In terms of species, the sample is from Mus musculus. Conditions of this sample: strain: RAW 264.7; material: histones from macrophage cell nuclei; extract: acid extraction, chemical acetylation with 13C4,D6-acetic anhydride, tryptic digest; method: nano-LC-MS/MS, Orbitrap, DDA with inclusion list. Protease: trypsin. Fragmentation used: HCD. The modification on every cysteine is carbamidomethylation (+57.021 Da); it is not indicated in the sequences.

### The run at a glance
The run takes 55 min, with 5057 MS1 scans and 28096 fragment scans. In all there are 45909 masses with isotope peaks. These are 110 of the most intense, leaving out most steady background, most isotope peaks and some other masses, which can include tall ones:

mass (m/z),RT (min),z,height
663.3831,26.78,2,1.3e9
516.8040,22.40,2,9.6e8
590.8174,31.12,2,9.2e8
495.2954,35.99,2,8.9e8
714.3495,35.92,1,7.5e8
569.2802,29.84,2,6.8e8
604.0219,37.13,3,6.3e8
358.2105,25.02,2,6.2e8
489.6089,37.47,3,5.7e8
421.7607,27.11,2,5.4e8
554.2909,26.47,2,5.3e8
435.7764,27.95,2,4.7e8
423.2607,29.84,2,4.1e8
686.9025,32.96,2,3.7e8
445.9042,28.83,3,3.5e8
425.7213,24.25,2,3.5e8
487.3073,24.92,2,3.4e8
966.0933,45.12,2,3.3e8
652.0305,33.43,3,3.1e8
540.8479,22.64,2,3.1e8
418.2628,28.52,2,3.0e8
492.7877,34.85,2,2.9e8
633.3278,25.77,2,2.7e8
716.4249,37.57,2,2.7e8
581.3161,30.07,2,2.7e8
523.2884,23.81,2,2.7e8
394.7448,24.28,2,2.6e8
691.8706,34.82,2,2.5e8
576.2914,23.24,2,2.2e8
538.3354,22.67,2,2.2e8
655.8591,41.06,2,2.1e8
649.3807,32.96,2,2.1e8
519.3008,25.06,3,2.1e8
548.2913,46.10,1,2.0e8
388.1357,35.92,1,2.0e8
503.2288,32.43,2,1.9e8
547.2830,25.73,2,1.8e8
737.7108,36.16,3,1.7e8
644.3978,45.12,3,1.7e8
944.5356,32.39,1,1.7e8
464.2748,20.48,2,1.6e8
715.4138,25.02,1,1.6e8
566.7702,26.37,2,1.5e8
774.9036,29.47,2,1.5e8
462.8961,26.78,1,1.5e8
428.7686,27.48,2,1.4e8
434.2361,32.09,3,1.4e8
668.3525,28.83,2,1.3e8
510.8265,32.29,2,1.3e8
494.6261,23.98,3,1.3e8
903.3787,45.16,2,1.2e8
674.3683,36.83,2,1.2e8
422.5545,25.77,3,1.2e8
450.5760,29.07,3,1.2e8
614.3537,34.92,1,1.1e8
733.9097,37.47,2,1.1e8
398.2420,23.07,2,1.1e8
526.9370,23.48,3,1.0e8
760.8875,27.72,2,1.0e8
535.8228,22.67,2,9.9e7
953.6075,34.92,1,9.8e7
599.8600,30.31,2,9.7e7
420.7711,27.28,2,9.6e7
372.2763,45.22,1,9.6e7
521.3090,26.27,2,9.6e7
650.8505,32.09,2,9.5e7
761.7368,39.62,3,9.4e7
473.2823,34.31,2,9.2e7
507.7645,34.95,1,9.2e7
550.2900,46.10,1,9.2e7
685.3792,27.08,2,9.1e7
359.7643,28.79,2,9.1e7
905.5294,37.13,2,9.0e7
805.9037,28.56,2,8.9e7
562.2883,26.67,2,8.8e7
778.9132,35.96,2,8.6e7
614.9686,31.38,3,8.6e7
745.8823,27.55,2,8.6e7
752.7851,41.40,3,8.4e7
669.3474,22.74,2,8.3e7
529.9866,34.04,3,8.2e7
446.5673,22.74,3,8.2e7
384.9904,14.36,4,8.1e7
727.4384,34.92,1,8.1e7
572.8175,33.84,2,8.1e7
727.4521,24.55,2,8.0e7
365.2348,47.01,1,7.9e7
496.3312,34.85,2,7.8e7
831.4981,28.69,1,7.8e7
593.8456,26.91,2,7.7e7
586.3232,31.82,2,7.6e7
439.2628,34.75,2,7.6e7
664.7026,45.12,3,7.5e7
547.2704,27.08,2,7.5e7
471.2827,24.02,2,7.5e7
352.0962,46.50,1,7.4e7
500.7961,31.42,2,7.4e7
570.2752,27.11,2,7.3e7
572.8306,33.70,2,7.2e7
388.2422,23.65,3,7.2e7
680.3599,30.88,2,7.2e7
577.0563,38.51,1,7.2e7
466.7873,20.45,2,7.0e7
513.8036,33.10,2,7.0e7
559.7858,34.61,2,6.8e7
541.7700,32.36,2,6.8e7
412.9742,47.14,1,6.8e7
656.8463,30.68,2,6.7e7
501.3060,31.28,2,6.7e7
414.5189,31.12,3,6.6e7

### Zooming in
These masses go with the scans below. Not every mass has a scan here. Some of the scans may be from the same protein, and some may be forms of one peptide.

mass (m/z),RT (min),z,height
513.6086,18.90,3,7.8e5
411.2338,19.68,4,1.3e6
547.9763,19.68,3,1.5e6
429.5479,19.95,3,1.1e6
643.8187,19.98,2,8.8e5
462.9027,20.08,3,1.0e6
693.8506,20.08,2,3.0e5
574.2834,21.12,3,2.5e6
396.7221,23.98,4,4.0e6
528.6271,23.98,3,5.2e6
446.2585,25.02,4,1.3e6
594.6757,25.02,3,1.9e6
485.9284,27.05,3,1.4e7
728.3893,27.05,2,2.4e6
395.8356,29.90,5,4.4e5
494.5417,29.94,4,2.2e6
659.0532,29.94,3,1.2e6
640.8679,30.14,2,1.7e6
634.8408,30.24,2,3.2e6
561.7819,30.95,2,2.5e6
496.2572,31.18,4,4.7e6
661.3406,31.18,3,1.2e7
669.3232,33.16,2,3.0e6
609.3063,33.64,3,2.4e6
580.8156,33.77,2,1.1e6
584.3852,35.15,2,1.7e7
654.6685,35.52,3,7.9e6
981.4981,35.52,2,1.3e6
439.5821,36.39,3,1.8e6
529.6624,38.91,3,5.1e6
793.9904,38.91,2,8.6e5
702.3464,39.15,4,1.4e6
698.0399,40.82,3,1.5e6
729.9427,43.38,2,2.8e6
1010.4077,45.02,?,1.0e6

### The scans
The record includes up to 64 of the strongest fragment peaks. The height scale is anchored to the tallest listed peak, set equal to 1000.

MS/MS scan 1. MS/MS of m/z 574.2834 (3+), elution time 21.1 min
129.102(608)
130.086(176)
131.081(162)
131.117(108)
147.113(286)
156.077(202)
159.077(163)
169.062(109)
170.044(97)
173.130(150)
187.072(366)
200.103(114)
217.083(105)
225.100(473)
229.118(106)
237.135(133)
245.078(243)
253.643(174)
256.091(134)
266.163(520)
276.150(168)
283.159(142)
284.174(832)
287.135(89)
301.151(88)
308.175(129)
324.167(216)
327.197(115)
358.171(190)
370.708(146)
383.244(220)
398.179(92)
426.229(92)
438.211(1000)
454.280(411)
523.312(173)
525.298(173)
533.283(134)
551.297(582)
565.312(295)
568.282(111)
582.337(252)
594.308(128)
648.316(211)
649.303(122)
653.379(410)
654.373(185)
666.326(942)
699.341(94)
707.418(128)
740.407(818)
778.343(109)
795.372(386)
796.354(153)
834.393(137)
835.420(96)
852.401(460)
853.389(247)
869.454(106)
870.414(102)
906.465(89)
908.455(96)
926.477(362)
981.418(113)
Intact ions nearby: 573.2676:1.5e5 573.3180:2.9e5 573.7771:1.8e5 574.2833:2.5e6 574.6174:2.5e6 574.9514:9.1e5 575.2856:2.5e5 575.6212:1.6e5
Candidates:
#1 HSVNLDEGESAQAVHK (confidence 0.99)
Source protein: Proliferation marker protein Ki-67 (Mki67, E9PVX6)
Fragment assignments: {"y(1)+": 147.113, "y(2)+": 284.174, "y(3)+": 383.244, "y(4)+": 454.280, "y(5)+": 582.337, "y(6)+": 653.379, "y(6)++": 327.197, "y(7)+": 740.407, "y(7)++": 370.708, "y(8)+": 869.454, "y(9)+": 926.477, "y(13)++": 699.341, "b(2)+": 225.100, "b(3)+": 324.167, "b(4)+": 438.211, "b(5)+": 551.297, "b(5)++": 276.150, "b(6)+": 666.326, "b(7)+": 795.372, "b(8)+": 852.401, "b(9)+": 981.418, "y(1)-H2O+": 129.102, "y(1)-NH3+": 130.086, "y(2)-H2O+": 266.163, "y(5)-NH3+": 565.312, "y(5)-NH3++": 283.159, "y(8)-H2O++": 426.229, "y(9)-H2O+": 908.455, "b(5)-H2O+": 533.283, "b(6)-H2O+": 648.316, "b(6)-NH3+": 649.303, "b(7)-NH3+": 778.343, "b(8)-H2O+": 834.393, "precursor-H2O+++": 568.282, "SA-CO internal": 131.081, "SA internal": 159.077, "EG-H2O internal": 169.062, "EG internal": 187.072, "AQ internal": 200.103, "ES internal": 217.083, "LD internal": 229.118, "VH internal": 237.135, "DE internal": 245.078, "SAQ internal": 287.135, "SVN internal": 301.151, "AVH internal": 308.175, "SAQA internal": 358.171}

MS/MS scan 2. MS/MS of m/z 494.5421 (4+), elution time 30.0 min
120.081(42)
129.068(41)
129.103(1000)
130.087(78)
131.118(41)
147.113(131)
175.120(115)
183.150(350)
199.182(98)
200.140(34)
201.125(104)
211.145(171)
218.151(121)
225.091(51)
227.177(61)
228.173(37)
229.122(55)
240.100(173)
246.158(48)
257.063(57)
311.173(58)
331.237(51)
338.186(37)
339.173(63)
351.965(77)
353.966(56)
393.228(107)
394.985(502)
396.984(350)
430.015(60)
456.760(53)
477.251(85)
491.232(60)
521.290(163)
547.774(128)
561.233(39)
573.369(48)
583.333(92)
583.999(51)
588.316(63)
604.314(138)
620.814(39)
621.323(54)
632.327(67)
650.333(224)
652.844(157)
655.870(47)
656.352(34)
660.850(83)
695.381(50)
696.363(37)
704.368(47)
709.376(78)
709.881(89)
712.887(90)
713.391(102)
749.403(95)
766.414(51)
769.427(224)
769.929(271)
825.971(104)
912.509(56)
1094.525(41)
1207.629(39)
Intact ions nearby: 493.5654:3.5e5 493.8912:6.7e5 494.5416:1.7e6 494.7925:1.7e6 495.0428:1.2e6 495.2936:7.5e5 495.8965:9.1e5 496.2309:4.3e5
Candidates:
#1 VKPLLNSIRHEDELLAK (confidence 0.99)
Source protein: Myosin-9 (Myh9, Q8VDD5)
Fragment assignments: {"y(1)+": 147.113, "y(2)+": 218.151, "y(3)+": 331.237, "y(5)+": 573.369, "y(11)++": 655.870, "y(12)++": 712.887, "y(13)++": 769.427, "y(14)++": 825.971, "y(15)+++": 583.333, "b(2)+": 228.173, "b(13)++": 766.414, "y(1)-H2O+": 129.103, "y(1)-NH3+": 130.087, "y(2)-H2O+": 200.140, "y(2)-NH3+": 201.125, "y(12)-NH3++": 704.368, "b(2)-NH3+": 211.145, "y(12)++ iso1": 713.391, "y(13)++ iso1": 769.929}

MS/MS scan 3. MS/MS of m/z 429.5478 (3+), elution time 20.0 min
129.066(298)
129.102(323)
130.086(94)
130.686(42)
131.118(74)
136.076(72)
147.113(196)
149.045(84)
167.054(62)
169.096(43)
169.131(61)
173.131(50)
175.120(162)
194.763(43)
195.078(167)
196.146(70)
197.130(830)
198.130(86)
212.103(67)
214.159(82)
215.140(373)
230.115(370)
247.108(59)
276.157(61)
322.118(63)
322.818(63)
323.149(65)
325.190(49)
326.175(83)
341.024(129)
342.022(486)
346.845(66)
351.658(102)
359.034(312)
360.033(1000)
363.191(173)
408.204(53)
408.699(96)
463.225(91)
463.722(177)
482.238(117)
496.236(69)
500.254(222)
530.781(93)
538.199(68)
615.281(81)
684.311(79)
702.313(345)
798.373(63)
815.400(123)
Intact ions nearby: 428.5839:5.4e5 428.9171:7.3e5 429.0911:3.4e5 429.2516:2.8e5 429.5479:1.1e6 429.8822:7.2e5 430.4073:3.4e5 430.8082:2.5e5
Candidates:
#1 EITQISDHSEK (confidence 0.99)
Source protein: Proliferation marker protein Ki-67 (Mki67, E9PVX6)
Fragment assignments: {"y(1)+": 147.113, "y(2)+": 276.157, "y(3)+": 363.191, "y(4)+": 500.254, "y(5)+": 615.281, "y(6)+": 702.313, "y(6)++": 351.658, "y(7)+": 815.400, "y(7)++": 408.204, "y(1)-H2O+": 129.102, "y(1)-NH3+": 130.086, "y(4)-H2O+": 482.238, "y(6)-H2O+": 684.311, "y(7)-NH3+": 798.373, "y(8)-H2O++": 463.225, "y(8)-NH3++": 463.722, "b(3)-H2O+": 326.175, "a(2)+": 215.140}

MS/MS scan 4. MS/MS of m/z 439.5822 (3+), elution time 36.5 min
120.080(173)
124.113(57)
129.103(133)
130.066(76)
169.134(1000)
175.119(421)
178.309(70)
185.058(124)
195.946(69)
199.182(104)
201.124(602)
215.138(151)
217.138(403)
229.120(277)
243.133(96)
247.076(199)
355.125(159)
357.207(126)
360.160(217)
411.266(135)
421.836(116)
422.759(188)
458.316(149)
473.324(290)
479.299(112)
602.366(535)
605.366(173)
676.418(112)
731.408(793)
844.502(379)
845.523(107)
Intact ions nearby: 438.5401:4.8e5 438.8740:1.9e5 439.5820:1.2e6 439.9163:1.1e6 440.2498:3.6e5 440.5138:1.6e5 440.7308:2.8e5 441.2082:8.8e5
Candidates:
#1 LMDLLEEGLKR (confidence 0.99)
Source protein: Arginine--tRNA ligase, cytoplasmic (Rars1, Q9D0I9)
Fragment assignments: {"y(1)+": 175.119, "y(4)+": 473.324, "y(5)+": 602.366, "y(6)+": 731.408, "y(7)+": 844.502, "y(7)++": 422.759, "y(8)++": 479.299, "b(3)+": 360.160, "y(6)-H2O++": 357.207, "a(2)+": 217.138, "DL-CO internal": 201.124, "DL internal": 229.120, "MD internal": 247.076}

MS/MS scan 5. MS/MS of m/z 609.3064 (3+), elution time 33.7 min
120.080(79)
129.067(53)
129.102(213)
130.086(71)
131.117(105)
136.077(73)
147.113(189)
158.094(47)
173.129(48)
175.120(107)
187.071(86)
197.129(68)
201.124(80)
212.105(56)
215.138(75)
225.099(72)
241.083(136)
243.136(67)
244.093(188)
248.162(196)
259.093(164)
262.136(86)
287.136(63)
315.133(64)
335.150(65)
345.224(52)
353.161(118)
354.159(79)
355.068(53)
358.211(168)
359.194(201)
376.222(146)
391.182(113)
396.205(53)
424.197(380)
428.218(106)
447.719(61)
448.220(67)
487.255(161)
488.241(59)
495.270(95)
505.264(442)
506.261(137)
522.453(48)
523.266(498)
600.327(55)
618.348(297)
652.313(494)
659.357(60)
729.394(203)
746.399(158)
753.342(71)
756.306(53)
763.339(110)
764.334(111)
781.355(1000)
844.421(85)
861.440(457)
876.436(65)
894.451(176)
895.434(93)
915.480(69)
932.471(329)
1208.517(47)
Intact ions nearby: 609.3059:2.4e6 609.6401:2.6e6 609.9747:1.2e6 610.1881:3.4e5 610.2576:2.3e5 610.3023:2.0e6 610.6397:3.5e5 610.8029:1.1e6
Candidates:
#1 HSQAVEELADQLEQTK (confidence 0.99)
Source protein: Myosin-9 (Myh9, Q8VDD5)
Fragment assignments: {"y(1)+": 147.113, "y(2)+": 248.162, "y(3)+": 376.222, "y(4)+": 505.264, "y(5)+": 618.348, "y(6)+": 746.399, "y(7)+": 861.440, "y(8)+": 932.471, "b(2)+": 225.099, "b(3)+": 353.161, "b(4)+": 424.197, "b(5)+": 523.266, "b(5)++": 262.136, "b(6)+": 652.313, "b(7)+": 781.355, "b(7)++": 391.182, "b(8)++": 447.719, "y(1)-H2O+": 129.102, "y(1)-NH3+": 130.086, "y(3)-H2O+": 358.211, "y(3)-NH3+": 359.194, "y(4)-H2O+": 487.255, "y(4)-NH3+": 488.241, "y(7)-NH3+": 844.421, "b(3)-H2O+": 335.150, "b(7)-H2O+": 763.339, "b(7)-NH3+": 764.334, "b(8)-H2O+": 876.436, "a(5)+": 495.270, "AD internal": 187.071, "EE-H2O internal": 241.083, "EL internal": 243.136, "DQ internal": 244.093, "EE internal": 259.093, "SQA internal": 287.136, "ADQ internal": 315.133, "QAVE internal": 428.218, "b(8)++ iso1": 448.220}

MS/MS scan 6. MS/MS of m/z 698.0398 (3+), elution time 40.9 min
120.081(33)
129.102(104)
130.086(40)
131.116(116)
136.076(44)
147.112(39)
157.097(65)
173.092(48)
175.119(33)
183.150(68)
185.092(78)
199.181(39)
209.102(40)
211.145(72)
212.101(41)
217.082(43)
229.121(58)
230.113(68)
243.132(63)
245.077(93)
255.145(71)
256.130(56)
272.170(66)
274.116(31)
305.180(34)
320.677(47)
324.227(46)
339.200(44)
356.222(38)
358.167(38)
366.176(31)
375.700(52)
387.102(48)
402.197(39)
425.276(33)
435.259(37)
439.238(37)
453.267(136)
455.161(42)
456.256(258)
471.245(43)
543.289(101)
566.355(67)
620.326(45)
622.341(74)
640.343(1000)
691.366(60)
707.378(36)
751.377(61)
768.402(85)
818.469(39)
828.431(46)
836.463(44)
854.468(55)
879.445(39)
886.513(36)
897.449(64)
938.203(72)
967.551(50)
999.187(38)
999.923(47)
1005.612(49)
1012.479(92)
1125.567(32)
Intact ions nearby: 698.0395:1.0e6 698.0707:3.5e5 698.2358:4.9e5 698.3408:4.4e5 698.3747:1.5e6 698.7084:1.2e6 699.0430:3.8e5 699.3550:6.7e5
Candidates:
#1 ATTQPIIEILDEQPSPSPR (confidence 0.99)
Source protein: Sp110 nuclear body protein (LOC102638047, A0AAG1FCE8)
Fragment assignments: {"y(1)+": 175.119, "y(2)+": 272.170, "y(4)+": 456.256, "y(5)+": 543.289, "y(6)+": 640.343, "y(6)++": 320.677, "y(7)+": 768.402, "y(8)+": 897.449, "y(9)+": 1012.479, "y(10)+": 1125.567, "b(2)+": 173.092, "b(4)+": 402.197, "b(8)+": 854.468, "b(9)+": 967.551, "y(2)-NH3+": 255.145, "y(4)-NH3+": 439.238, "y(6)-H2O+": 622.341, "y(7)-NH3+": 751.377, "y(7)-H2O++": 375.700, "y(8)-H2O+": 879.445, "b(3)-H2O+": 256.130, "b(8)-H2O+": 836.463, "PS-CO internal": 157.097, "PI-CO internal": 183.150, "PS internal": 185.092, "PI internal": 211.145, "DE-CO internal": 217.082, "LD internal": 229.121, "TQ internal": 230.113, "IE internal": 243.132, "DE internal": 245.077, "PII internal": 324.227, "EILD internal": 471.245, "PIIEI internal": 566.355}

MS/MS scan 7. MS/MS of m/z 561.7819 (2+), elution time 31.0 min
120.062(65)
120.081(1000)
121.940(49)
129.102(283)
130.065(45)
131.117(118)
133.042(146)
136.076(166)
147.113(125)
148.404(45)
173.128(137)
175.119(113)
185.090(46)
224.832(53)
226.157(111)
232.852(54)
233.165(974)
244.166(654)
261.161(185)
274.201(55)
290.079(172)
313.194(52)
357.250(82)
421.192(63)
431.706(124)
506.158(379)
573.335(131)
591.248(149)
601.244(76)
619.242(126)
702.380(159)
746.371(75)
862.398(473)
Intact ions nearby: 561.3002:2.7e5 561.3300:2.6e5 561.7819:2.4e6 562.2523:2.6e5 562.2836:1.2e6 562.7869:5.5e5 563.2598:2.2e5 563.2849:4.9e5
Candidates:
#1 FLCETDIPK (confidence 0.99)
Source protein: Proliferation marker protein Ki-67 (Mki67, E9PVX6)
Fragment assignments: {"y(1)+": 147.113, "y(2)+": 244.166, "y(3)+": 357.250, "y(7)+": 862.398, "y(7)++": 431.706, "b(2)+": 261.161, "b(3)+": 421.192, "y(1)-H2O+": 129.102, "y(2)-H2O+": 226.157, "a(2)+": 233.165, "CE internal": 290.079, "CETD internal": 506.158, "F immonium": 120.081, "C(cam) immonium": 133.042}

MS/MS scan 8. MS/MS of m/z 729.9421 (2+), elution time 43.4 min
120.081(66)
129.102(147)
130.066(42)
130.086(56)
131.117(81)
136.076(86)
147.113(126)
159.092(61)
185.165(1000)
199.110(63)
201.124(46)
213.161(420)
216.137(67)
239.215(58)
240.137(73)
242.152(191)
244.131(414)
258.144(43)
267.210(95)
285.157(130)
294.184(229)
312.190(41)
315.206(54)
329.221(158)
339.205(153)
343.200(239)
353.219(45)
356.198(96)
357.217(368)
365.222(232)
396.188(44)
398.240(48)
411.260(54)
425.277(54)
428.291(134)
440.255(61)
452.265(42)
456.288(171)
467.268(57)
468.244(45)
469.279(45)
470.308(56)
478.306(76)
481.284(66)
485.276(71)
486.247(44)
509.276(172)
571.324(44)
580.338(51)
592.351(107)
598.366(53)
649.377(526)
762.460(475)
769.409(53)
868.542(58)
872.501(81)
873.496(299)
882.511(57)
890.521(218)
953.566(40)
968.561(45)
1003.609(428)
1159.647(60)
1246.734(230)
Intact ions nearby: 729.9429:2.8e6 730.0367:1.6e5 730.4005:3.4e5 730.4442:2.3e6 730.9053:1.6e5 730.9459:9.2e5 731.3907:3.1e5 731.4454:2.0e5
Candidates:
#1 VISGVLQLGNIAFK (confidence 0.99)
Source protein: Myosin-9 (Myh9, Q8VDD5)
Fragment assignments: {"y(1)+": 147.113, "y(2)+": 294.184, "y(3)+": 365.222, "y(4)+": 478.306, "y(5)+": 592.351, "y(6)+": 649.377, "y(7)+": 762.460, "y(8)+": 890.521, "y(9)+": 1003.609, "y(12)+": 1246.734, "b(2)+": 213.161, "b(4)+": 357.217, "b(5)+": 456.288, "y(1)-H2O+": 129.102, "y(1)-NH3+": 130.086, "y(8)-NH3+": 873.496, "b(4)-H2O+": 339.205, "a(2)+": 185.165, "a(4)+": 329.221, "a(5)+": 428.291, "IS internal": 201.124, "LQ internal": 242.152, "SGV internal": 244.131, "LGN internal": 285.157, "GNIA internal": 356.198, "F immonium": 120.081}

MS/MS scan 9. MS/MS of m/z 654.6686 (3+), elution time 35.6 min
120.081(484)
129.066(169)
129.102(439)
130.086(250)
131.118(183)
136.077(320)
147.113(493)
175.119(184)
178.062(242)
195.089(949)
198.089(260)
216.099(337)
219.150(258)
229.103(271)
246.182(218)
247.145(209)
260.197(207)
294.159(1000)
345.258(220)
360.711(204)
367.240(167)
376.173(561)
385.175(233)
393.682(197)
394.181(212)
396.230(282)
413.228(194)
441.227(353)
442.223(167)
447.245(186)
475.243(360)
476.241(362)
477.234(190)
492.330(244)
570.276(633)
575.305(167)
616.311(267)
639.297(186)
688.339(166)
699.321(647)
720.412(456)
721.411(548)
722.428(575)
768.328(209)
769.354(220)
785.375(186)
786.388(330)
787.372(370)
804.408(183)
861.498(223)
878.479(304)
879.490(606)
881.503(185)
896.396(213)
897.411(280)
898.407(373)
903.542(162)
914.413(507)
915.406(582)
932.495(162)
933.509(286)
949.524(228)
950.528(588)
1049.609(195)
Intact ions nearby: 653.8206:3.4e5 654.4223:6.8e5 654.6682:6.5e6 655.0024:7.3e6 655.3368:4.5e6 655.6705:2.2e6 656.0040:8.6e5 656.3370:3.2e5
Candidates:
#1 GHVFEESQVAGTPMFVVK (confidence 0.99)
Source protein: Elongation factor 2 (Eef2, P58252)
Fragment assignments: {"y(1)+": 147.113, "y(2)+": 246.182, "y(4)+": 492.330, "y(6)+": 720.412, "y(6)++": 360.711, "y(8)+": 878.479, "y(9)+": 949.524, "b(2)+": 195.089, "b(3)+": 294.159, "b(4)+": 441.227, "b(5)+": 570.276, "b(6)+": 699.321, "b(7)++": 393.682, "b(8)+": 914.413, "y(1)-H2O+": 129.102, "y(1)-NH3+": 130.086, "y(9)-NH3+": 932.495, "y(13)-NH3++": 688.339, "b(7)-H2O+": 768.328, "b(8)-H2O+": 896.396, "a(4)+": 413.228, "PMF internal": 376.173, "PMFV internal": 475.243, "F immonium": 120.081}

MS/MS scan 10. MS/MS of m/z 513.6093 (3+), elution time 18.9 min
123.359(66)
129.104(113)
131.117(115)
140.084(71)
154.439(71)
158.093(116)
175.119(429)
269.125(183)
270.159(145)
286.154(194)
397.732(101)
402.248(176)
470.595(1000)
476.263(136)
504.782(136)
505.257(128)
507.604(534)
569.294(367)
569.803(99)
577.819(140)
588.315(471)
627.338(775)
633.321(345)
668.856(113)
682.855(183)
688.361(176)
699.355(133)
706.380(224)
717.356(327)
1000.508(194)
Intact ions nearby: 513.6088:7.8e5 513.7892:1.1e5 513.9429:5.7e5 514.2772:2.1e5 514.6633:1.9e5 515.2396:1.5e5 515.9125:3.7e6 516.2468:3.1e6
Candidates:
#1 ERPRPSVEGEQVR (confidence 0.99)
Source protein: U3 small nucleolar RNA-associated protein 14 homolog A (Utp14a, Q640M1)
Fragment assignments: {"y(1)+": 175.119, "y(3)+": 402.248, "y(5)+": 588.315, "y(6)+": 717.356, "y(9)+": 1000.508, "y(11)++": 627.338, "y(12)+++": 470.595, "b(2)+": 286.154, "b(4)++": 270.159, "b(8)++": 476.263, "b(10)++": 569.294, "b(11)++": 633.321, "b(12)++": 682.855, "y(1)-NH3+": 158.093, "y(6)-H2O+": 699.355, "y(10)-H2O++": 569.803, "b(2)-NH3+": 269.125, "b(6)-NH3+": 706.380, "precursor-H2O+++": 507.604}

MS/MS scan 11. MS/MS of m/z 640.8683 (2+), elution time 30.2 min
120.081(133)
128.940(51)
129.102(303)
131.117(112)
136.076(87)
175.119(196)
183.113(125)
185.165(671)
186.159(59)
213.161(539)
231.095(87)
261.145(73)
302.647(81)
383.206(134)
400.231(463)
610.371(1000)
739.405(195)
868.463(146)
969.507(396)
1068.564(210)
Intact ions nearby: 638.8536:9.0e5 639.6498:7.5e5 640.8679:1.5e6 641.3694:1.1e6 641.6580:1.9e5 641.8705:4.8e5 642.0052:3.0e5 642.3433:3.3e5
Candidates:
#1 LVVTEEPIPQR (confidence 0.99)
Source protein: Proliferation marker protein Ki-67 (Mki67, E9PVX6)
Fragment assignments: {"y(1)+": 175.119, "y(3)+": 400.231, "y(5)+": 610.371, "y(6)+": 739.405, "y(7)+": 868.463, "y(8)+": 969.507, "y(9)+": 1068.564, "b(2)+": 213.161, "y(3)-NH3+": 383.206, "a(2)+": 185.165}

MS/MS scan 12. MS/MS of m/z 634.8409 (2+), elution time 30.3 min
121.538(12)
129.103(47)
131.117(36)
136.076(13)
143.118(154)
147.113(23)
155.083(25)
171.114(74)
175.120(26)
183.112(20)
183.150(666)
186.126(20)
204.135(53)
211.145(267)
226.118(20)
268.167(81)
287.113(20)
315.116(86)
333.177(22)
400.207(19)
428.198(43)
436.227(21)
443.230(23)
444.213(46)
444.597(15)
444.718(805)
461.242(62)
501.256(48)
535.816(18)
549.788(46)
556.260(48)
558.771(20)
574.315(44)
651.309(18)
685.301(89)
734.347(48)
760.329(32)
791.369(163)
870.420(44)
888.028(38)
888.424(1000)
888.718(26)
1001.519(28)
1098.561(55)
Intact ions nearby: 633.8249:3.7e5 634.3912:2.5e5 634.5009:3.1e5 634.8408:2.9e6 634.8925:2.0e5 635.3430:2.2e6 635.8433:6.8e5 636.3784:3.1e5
Candidates:
#1 AVPLPGCIQEGK (confidence 0.99)
Source protein: Sp110 nuclear body protein (LOC102638047, A0AAG1FCE8)
Fragment assignments: {"y(1)+": 147.113, "y(2)+": 204.135, "y(3)+": 333.177, "y(4)+": 461.242, "y(5)+": 574.315, "y(6)+": 734.347, "y(7)+": 791.369, "y(8)+": 888.424, "y(8)++": 444.718, "y(9)+": 1001.519, "y(9)++": 501.256, "y(10)+": 1098.561, "y(10)++": 549.788, "b(2)+": 171.114, "b(3)+": 268.167, "y(1)-H2O+": 129.103, "y(2)-H2O+": 186.126, "y(4)-H2O+": 443.230, "y(4)-NH3+": 444.213, "y(8)-H2O+": 870.420, "a(2)+": 143.118, "PG internal": 155.083, "PL-CO internal": 183.150, "PL internal": 211.145, "PGC internal": 315.116, "LPGC internal": 428.198, "PGCIQ internal": 556.260, "PGCIQE internal": 685.301}

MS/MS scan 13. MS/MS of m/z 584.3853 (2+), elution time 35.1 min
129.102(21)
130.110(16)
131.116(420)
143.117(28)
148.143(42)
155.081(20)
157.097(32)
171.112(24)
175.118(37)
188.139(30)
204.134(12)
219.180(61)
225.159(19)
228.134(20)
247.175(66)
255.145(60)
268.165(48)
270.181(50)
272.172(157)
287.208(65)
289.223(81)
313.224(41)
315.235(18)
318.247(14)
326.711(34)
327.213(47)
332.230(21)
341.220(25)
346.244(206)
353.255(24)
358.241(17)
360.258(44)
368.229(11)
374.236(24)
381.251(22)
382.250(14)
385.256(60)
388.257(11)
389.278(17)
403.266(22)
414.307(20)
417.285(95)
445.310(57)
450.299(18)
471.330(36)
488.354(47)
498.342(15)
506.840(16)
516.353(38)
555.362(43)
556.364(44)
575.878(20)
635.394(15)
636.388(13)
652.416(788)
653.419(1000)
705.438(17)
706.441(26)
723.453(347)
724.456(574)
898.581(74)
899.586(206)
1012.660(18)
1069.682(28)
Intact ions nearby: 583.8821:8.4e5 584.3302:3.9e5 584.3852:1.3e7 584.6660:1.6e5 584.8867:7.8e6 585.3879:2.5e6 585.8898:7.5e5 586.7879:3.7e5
Candidates: no peptide assigned

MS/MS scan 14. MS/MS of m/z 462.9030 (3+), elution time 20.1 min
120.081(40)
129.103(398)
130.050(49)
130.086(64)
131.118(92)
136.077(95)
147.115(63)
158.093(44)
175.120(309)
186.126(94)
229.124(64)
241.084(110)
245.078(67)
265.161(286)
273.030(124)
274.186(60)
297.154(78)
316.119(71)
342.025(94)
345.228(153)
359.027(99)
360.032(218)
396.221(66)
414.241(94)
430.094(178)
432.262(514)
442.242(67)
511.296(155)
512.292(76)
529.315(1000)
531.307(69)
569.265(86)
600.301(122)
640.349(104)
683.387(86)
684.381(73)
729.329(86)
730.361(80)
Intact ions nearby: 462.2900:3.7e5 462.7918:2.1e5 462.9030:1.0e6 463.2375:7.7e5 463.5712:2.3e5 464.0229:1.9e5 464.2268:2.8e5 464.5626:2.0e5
Candidates:
#1 GKVEADEEPSAVR (confidence 0.99)
Source protein: Proliferation marker protein Ki-67 (Mki67, E9PVX6)
Fragment assignments: {"y(1)+": 175.120, "y(2)+": 274.186, "y(3)+": 345.228, "y(4)+": 432.262, "y(5)+": 529.315, "y(5)++": 265.161, "b(2)+": 186.126, "b(4)+": 414.241, "b(6)+": 600.301, "y(1)-NH3+": 158.093, "y(5)-H2O+": 511.296, "y(5)-NH3+": 512.292, "y(6)-H2O+": 640.349, "b(4)-H2O+": 396.221, "DE internal": 245.078, "EAD internal": 316.119}

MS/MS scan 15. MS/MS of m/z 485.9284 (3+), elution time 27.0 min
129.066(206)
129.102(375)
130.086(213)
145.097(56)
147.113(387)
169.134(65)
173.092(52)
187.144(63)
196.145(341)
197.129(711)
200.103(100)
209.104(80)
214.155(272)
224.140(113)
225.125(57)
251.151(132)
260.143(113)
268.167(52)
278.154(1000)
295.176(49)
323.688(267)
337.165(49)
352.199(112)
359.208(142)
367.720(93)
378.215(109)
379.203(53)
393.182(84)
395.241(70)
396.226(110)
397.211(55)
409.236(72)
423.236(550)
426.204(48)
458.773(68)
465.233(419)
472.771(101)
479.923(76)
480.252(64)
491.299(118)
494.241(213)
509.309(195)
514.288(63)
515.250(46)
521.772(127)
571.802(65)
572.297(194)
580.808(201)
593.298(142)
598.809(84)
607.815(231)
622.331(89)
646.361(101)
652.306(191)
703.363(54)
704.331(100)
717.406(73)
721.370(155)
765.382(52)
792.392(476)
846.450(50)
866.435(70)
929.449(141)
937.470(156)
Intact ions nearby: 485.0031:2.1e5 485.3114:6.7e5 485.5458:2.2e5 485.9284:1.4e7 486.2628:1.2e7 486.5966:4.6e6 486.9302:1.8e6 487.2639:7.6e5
Candidates:
#1 QIATLHAQVTDMK (confidence 0.99)
Source protein: Myosin-9 (Myh9, Q8VDD5)
Fragment assignments: {"y(1)+": 147.113, "y(2)+": 278.154, "y(3)+": 393.182, "y(5)+": 593.298, "y(7)+": 792.392, "y(8)+": 929.449, "y(8)++": 465.233, "y(9)++": 521.772, "y(10)++": 572.297, "y(11)++": 607.815, "y(1)-H2O+": 129.102, "y(1)-NH3+": 130.086, "y(2)-H2O+": 260.143, "y(6)-NH3+": 704.331, "y(11)-H2O++": 598.809, "b(2)-H2O+": 224.140, "b(2)-NH3+": 225.125, "b(3)-H2O+": 295.176, "b(4)-H2O+": 396.226, "b(4)-NH3+": 397.211, "b(5)-H2O+": 509.309, "b(6)-H2O++": 323.688, "b(7)-H2O+": 717.406, "b(7)-H2O++": 359.208, "b(8)-NH3+": 846.450, "b(8)-H2O++": 423.236, "b(9)-H2O++": 472.771, "b(11)-H2O++": 580.808, "a(2)+": 214.155, "precursor-H2O+++": 479.923, "precursor-NH3+++": 480.252, "AT-CO internal": 145.097, "AT internal": 173.092, "AQ internal": 200.103, "HA internal": 209.104, "LH internal": 251.151, "HAQ internal": 337.165, "TLH internal": 352.199}

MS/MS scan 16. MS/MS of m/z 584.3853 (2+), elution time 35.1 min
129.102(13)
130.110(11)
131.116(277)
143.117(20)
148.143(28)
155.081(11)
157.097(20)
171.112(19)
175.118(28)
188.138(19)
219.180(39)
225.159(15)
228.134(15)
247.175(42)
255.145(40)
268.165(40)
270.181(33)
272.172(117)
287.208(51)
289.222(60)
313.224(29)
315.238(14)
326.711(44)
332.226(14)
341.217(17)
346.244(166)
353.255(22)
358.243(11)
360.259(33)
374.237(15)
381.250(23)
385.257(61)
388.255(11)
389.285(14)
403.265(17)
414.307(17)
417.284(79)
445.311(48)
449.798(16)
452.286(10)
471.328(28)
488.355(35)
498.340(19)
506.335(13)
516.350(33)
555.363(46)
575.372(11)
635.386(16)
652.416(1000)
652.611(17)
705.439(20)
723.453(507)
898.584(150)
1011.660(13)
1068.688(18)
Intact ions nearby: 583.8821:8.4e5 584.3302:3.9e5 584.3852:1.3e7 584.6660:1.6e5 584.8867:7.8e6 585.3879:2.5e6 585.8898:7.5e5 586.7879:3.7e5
Candidates:
#1 KPAAAGVKKVAK (confidence 0.40)
#2 something else (confidence 0.60)
Source protein: Histone H1.5 (H1-5, P43276), if the peptide is right
Fragment assignments: {"y(4)+": 445.311, "b(8)+": 723.453, "y(1)-H2O+": 129.102, "b(8)-H2O+": 705.439, "precursor-H2O++": 575.372}

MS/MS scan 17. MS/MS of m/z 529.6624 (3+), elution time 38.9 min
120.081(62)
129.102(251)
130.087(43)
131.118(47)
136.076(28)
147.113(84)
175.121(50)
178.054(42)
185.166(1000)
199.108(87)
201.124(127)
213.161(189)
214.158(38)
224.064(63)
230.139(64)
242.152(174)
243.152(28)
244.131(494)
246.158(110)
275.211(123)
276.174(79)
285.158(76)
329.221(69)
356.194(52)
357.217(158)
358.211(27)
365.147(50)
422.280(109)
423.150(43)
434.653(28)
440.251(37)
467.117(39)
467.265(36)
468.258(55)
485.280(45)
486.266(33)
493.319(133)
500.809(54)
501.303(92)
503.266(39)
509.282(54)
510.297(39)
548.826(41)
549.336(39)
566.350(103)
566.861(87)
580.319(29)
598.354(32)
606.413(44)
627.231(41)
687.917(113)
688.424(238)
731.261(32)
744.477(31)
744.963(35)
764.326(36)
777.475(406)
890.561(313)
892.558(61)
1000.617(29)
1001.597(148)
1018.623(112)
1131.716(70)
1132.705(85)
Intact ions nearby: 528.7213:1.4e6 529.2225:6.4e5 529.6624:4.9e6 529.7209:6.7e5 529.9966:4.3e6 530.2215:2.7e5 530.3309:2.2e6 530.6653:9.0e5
Against scan 8, the neutral mass is about 128.10 Da heavier. Recurring here: scan 8's b(2)+, b(4)+ and y(1)+. Moved by the same mass: that scan's y(2)+ to 422.280 (y(3)+ here), y(3)+ to 493.319 (y(4)+ here), y(4)+ to 606.413 (y(5)+ here), y(6)+ to 777.475 (y(7)+ here), y(7)+ to 890.561 (y(8)+ here).
Candidates:
#1 VISGVLQLGNIAFKK (confidence 0.99)
Source protein: Myosin-9 (Myh9, Q8VDD5)
Fragment assignments: {"y(1)+": 147.113, "y(2)+": 275.211, "y(3)+": 422.280, "y(4)+": 493.319, "y(5)+": 606.413, "y(7)+": 777.475, "y(8)+": 890.561, "y(9)+": 1018.623, "y(10)+": 1131.716, "y(10)++": 566.350, "y(13)++": 687.917, "b(2)+": 213.161, "b(4)+": 357.217, "y(1)-H2O+": 129.102, "y(1)-NH3+": 130.087, "y(9)-NH3+": 1001.597, "y(9)-NH3++": 501.303, "a(2)+": 185.166, "a(4)+": 329.221, "IS internal": 201.124, "LQ-CO internal": 214.158, "LQ internal": 242.152, "SGV internal": 244.131, "FK internal": 276.174, "LGN internal": 285.158, "GNIA internal": 356.194, "F immonium": 120.081}

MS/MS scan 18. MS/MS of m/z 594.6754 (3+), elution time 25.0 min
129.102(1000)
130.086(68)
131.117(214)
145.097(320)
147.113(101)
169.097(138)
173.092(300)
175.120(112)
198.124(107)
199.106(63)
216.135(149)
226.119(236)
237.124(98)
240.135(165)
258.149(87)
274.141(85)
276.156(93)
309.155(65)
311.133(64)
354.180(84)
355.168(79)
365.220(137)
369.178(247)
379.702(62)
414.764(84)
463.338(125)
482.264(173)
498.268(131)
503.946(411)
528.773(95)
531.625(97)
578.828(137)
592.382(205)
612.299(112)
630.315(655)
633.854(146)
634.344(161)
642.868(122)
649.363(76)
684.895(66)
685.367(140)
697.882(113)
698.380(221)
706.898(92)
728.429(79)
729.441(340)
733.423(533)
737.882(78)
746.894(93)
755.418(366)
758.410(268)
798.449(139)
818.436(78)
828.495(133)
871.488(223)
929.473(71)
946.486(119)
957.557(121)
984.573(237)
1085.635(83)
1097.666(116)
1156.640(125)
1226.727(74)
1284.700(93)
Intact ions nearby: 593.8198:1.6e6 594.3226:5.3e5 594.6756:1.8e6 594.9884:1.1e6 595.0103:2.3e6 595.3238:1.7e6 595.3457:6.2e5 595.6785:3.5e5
Candidates:
#1 TSKPAAEILIKPQEEK (confidence 0.99)
Source protein: Proliferation marker protein Ki-67 (Mki67, E9PVX6)
Fragment assignments: {"y(1)+": 147.113, "y(2)+": 276.156, "y(5)+": 630.315, "y(6)+": 758.410, "y(6)++": 379.702, "y(7)+": 871.488, "y(8)+": 984.573, "y(9)+": 1097.666, "y(11)++": 649.363, "y(12)++": 684.895, "y(13)++": 733.423, "b(8)+": 798.449, "b(15)++": 818.436, "y(1)-H2O+": 129.102, "y(1)-NH3+": 130.086, "y(2)-H2O+": 258.149, "y(5)-H2O+": 612.299, "b(4)-NH3++": 199.106, "PAA internal": 240.135, "PAAE internal": 369.178, "PAAEI internal": 482.264}

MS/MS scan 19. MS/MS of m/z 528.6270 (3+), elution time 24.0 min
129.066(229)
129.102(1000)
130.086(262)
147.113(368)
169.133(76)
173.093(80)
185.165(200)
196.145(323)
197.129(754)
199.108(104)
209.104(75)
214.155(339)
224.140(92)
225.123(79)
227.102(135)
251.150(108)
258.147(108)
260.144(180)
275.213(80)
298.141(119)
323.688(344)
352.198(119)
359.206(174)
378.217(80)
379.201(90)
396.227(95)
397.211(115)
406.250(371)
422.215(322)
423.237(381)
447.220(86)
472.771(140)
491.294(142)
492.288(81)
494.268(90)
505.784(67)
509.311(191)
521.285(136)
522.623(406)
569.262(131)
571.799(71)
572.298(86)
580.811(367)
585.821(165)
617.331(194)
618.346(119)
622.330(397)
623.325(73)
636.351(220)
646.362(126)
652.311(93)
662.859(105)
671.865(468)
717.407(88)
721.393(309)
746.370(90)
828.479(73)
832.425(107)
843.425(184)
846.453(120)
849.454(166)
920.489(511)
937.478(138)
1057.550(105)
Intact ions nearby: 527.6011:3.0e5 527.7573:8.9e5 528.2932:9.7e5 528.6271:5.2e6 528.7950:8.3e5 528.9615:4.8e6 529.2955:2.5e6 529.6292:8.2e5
Compared with scan 15, this peptide measures about 128.10 Da heavier. Recurring here: scan 15's y(1)+. Moved by the same mass: that scan's y(2)+ to 406.250 (y(3)+ here), y(3)+ to 521.285 (y(4)+ here), y(5)+ to 721.393 (y(6)+ here), y(7)+ to 920.489 (y(8)+ here), y(8)+ to 1057.550 (y(9)+ here).
Candidates:
#1 QIATLHAQVTDMKK (confidence 0.99)
Source protein: Myosin-9 (Myh9, Q8VDD5)
Fragment assignments: {"y(1)+": 147.113, "y(2)+": 275.213, "y(3)+": 406.250, "y(4)+": 521.285, "y(5)+": 622.330, "y(6)+": 721.393, "y(7)+": 849.454, "y(8)+": 920.489, "y(9)+": 1057.550, "y(10)++": 585.821, "y(11)++": 636.351, "y(12)++": 671.865, "y(1)-H2O+": 129.102, "y(1)-NH3+": 130.086, "y(6)-H2O++": 352.198, "y(7)-NH3+": 832.425, "y(12)-H2O++": 662.859, "b(2)-H2O+": 224.140, "b(2)-NH3+": 225.123, "b(4)-H2O+": 396.227, "b(4)-NH3+": 397.211, "b(5)-H2O+": 509.311, "b(6)-H2O+": 646.362, "b(6)-H2O++": 323.688, "b(7)-H2O+": 717.407, "b(7)-H2O++": 359.206, "b(8)-NH3+": 846.453, "b(8)-H2O++": 423.237, "b(9)-H2O++": 472.771, "b(11)-H2O++": 580.811, "a(2)+": 214.155, "precursor-H2O+++": 522.623, "AT internal": 173.093, "HA internal": 209.104, "LH internal": 251.150, "MK internal": 260.144}

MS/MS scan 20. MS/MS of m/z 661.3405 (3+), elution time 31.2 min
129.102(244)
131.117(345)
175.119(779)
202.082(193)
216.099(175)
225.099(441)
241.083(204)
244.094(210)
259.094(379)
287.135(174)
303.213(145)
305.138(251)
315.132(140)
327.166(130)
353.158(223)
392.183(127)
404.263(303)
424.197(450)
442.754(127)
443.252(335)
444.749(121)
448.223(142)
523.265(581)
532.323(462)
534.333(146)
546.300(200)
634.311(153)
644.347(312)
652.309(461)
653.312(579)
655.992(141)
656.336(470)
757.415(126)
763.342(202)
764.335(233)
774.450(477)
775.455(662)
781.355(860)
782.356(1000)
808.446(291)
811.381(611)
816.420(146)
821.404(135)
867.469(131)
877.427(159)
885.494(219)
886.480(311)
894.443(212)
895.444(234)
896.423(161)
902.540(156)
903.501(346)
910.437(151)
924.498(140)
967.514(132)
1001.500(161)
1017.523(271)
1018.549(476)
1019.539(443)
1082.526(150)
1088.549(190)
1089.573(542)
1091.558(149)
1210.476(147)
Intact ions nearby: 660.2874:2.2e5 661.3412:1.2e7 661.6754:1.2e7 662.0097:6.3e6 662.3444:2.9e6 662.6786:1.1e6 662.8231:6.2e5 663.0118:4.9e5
Compared with scan 5, the neutral mass is about 156.10 Da heavier. Recurring here: that scan's b(2)+, b(3)+, b(4)+, b(5)+, b(6)+ and b(7)+. Shifted by that mass: scan 5's y(1)+ to 303.213 (y(2)+ here), y(2)+ to 404.263 (y(3)+ here), y(3)+ to 532.323 (y(4)+ here), y(5)+ to 774.450 (y(6)+ here).
Candidates:
#1 HSQAVEELADQLEQTKR (confidence 0.99)
Source protein: Myosin-9 (Myh9, Q8VDD5)
Fragment assignments: {"y(1)+": 175.119, "y(2)+": 303.213, "y(3)+": 404.263, "y(4)+": 532.323, "y(6)+": 774.450, "b(2)+": 225.099, "b(3)+": 353.158, "b(4)+": 424.197, "b(5)+": 523.265, "b(6)+": 652.309, "b(7)+": 781.355, "b(8)+": 894.443, "y(5)-NH3+": 644.347, "y(6)-NH3+": 757.415, "y(7)-H2O++": 442.754, "b(7)-H2O+": 763.342, "b(16)-H2O++": 895.444, "SQA internal": 287.135, "ADQ internal": 315.132}

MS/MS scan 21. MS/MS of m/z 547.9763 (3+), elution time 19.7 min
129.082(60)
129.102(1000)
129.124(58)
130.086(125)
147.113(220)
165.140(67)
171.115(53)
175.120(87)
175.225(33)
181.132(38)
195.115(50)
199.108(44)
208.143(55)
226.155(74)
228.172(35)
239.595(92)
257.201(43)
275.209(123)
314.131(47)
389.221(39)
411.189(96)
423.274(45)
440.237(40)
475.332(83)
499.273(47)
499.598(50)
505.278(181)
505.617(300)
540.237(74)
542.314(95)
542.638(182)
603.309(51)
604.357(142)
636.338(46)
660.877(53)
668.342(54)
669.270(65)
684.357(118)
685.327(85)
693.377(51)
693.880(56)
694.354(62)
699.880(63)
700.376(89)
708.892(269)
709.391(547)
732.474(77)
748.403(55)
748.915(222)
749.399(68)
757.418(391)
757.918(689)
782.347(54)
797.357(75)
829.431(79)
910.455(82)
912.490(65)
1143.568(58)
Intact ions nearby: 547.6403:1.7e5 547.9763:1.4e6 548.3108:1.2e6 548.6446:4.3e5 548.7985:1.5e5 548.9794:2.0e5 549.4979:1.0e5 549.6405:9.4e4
Candidates:
#1 KPPTDEELKETVKK (confidence 0.99)
Source protein: Protein DEK (Dek, Q7TNV0)
Fragment assignments: {"y(1)+": 147.113, "y(2)+": 275.209, "y(4)+": 475.332, "y(5)+": 604.357, "y(6)+": 732.474, "y(7)++": 423.274, "y(12)++": 708.892, "y(13)++": 757.418, "y(13)+++": 505.278, "b(2)+": 226.155, "b(7)+": 797.357, "b(8)+": 910.455, "b(12)++": 684.357, "b(13)++": 748.403, "y(1)-H2O+": 129.102, "y(1)-NH3+": 130.086, "y(12)-H2O++": 699.880, "y(12)-NH3++": 700.376, "b(2)-H2O+": 208.143, "PPTD internal": 411.189, "y(13)+++ iso1": 505.617, "y(13)++ iso1": 757.918}

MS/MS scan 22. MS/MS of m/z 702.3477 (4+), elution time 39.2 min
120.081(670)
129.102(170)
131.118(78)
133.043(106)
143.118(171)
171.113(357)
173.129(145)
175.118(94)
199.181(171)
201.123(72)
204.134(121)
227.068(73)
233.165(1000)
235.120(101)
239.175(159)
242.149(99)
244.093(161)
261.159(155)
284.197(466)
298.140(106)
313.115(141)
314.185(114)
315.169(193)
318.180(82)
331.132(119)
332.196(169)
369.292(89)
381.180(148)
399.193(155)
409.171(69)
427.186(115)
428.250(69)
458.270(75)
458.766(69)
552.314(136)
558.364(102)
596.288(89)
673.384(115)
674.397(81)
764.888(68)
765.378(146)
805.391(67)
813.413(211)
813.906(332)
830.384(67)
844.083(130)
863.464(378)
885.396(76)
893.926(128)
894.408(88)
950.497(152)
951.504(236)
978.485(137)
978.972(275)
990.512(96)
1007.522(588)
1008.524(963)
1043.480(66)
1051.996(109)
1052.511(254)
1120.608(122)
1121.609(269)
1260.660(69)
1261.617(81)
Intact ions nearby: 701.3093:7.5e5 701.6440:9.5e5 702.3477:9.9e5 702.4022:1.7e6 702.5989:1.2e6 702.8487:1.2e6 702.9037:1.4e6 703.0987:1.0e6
Candidates:
#1 FIQDSIFGLCPHMTEDNKDLIQGK (confidence 0.90)
Source protein: Protein disulfide-isomerase A3 (Pdia3, P27773)
Fragment assignments: {"y(2)+": 204.134, "y(3)+": 332.196, "y(5)+": 558.364, "y(6)+": 673.384, "y(8)++": 458.270, "y(11)+": 1260.660, "y(13)++": 764.888, "y(14)++": 813.413, "y(17)++": 978.485, "y(18)++": 1051.996, "b(2)+": 261.159, "y(1)-H2O+": 129.102, "y(3)-H2O+": 314.185, "y(3)-NH3+": 315.169, "y(4)-NH3+": 428.250, "y(18)-NH3++": 1043.480, "b(11)-NH3+": 1261.617, "a(2)+": 233.165, "F immonium": 120.081, "C(cam) immonium": 133.043}

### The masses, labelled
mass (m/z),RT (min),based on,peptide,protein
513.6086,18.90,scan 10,ERPRPSVEGEQVR,Utp14a
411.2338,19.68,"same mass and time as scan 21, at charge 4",KPPTDEELKETVKK,Dek
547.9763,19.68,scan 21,KPPTDEELKETVKK,Dek
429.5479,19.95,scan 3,EITQISDHSEK,Mki67
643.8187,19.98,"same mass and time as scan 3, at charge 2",EITQISDHSEK,Mki67
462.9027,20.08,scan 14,GKVEADEEPSAVR,Mki67
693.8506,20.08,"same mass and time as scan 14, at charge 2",GKVEADEEPSAVR,Mki67
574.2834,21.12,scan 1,HSVNLDEGESAQAVHK,Mki67
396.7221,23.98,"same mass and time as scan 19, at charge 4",QIATLHAQVTDMKK,Myh9
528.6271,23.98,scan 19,QIATLHAQVTDMKK,Myh9
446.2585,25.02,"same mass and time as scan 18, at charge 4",TSKPAAEILIKPQEEK,Mki67
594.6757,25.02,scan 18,TSKPAAEILIKPQEEK,Mki67
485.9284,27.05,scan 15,QIATLHAQVTDMK,Myh9
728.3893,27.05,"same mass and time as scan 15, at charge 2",QIATLHAQVTDMK,Myh9
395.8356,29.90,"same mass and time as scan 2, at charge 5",VKPLLNSIRHEDELLAK,Myh9
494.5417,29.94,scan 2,VKPLLNSIRHEDELLAK,Myh9
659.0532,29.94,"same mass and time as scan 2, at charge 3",VKPLLNSIRHEDELLAK,Myh9
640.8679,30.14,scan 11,LVVTEEPIPQR,Mki67
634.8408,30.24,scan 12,AVPLPGCIQEGK,Sp110 nuclear body protein (A0AAG1FCE8)
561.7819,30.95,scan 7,FLCETDIPK,Mki67
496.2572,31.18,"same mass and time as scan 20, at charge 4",HSQAVEELADQLEQTKR,Myh9
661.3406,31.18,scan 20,HSQAVEELADQLEQTKR,Myh9
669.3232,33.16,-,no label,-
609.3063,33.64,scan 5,HSQAVEELADQLEQTK,Myh9
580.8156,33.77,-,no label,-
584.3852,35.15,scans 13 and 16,KPAAAGVKKVAK (only a guess),"H1-5, if the peptide is right"
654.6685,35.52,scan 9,GHVFEESQVAGTPMFVVK,Eef2
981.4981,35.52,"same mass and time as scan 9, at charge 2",GHVFEESQVAGTPMFVVK,Eef2
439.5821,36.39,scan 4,LMDLLEEGLKR,Rars1
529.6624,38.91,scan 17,VISGVLQLGNIAFKK,Myh9
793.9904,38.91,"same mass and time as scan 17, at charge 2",VISGVLQLGNIAFKK,Myh9
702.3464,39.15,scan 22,FIQDSIFGLCPHMTEDNKDLIQGK,Pdia3
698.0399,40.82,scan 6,ATTQPIIEILDEQPSPSPR,Sp110 nuclear body protein (A0AAG1FCE8)
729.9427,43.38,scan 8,VISGVLQLGNIAFK,Myh9
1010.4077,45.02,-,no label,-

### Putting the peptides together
- Scans 1, 3, 7, 11, 14 and 18: 6 peptides of Proliferation marker protein Ki-67 (Mki67, E9PVX6). These scans cover residues 336-351, 547-555, 2564-2574, 2789-2801, 2866-2876 and 3107-3122 of its 3177 residues.
- Scans 2, 5, 8, 15, 17, 19 and 20: 7 peptides of Myosin-9 (Myh9, Q8VDD5). These scans cover residues 342-356, 834-850, 1194-1210 and 1358-1371 of its 1960 residues.
- Scans 6 and 12: 2 peptides of Sp110 nuclear body protein (LOC102638047, A0AAG1FCE8). These scans cover residues 161-191 of its 446 residues.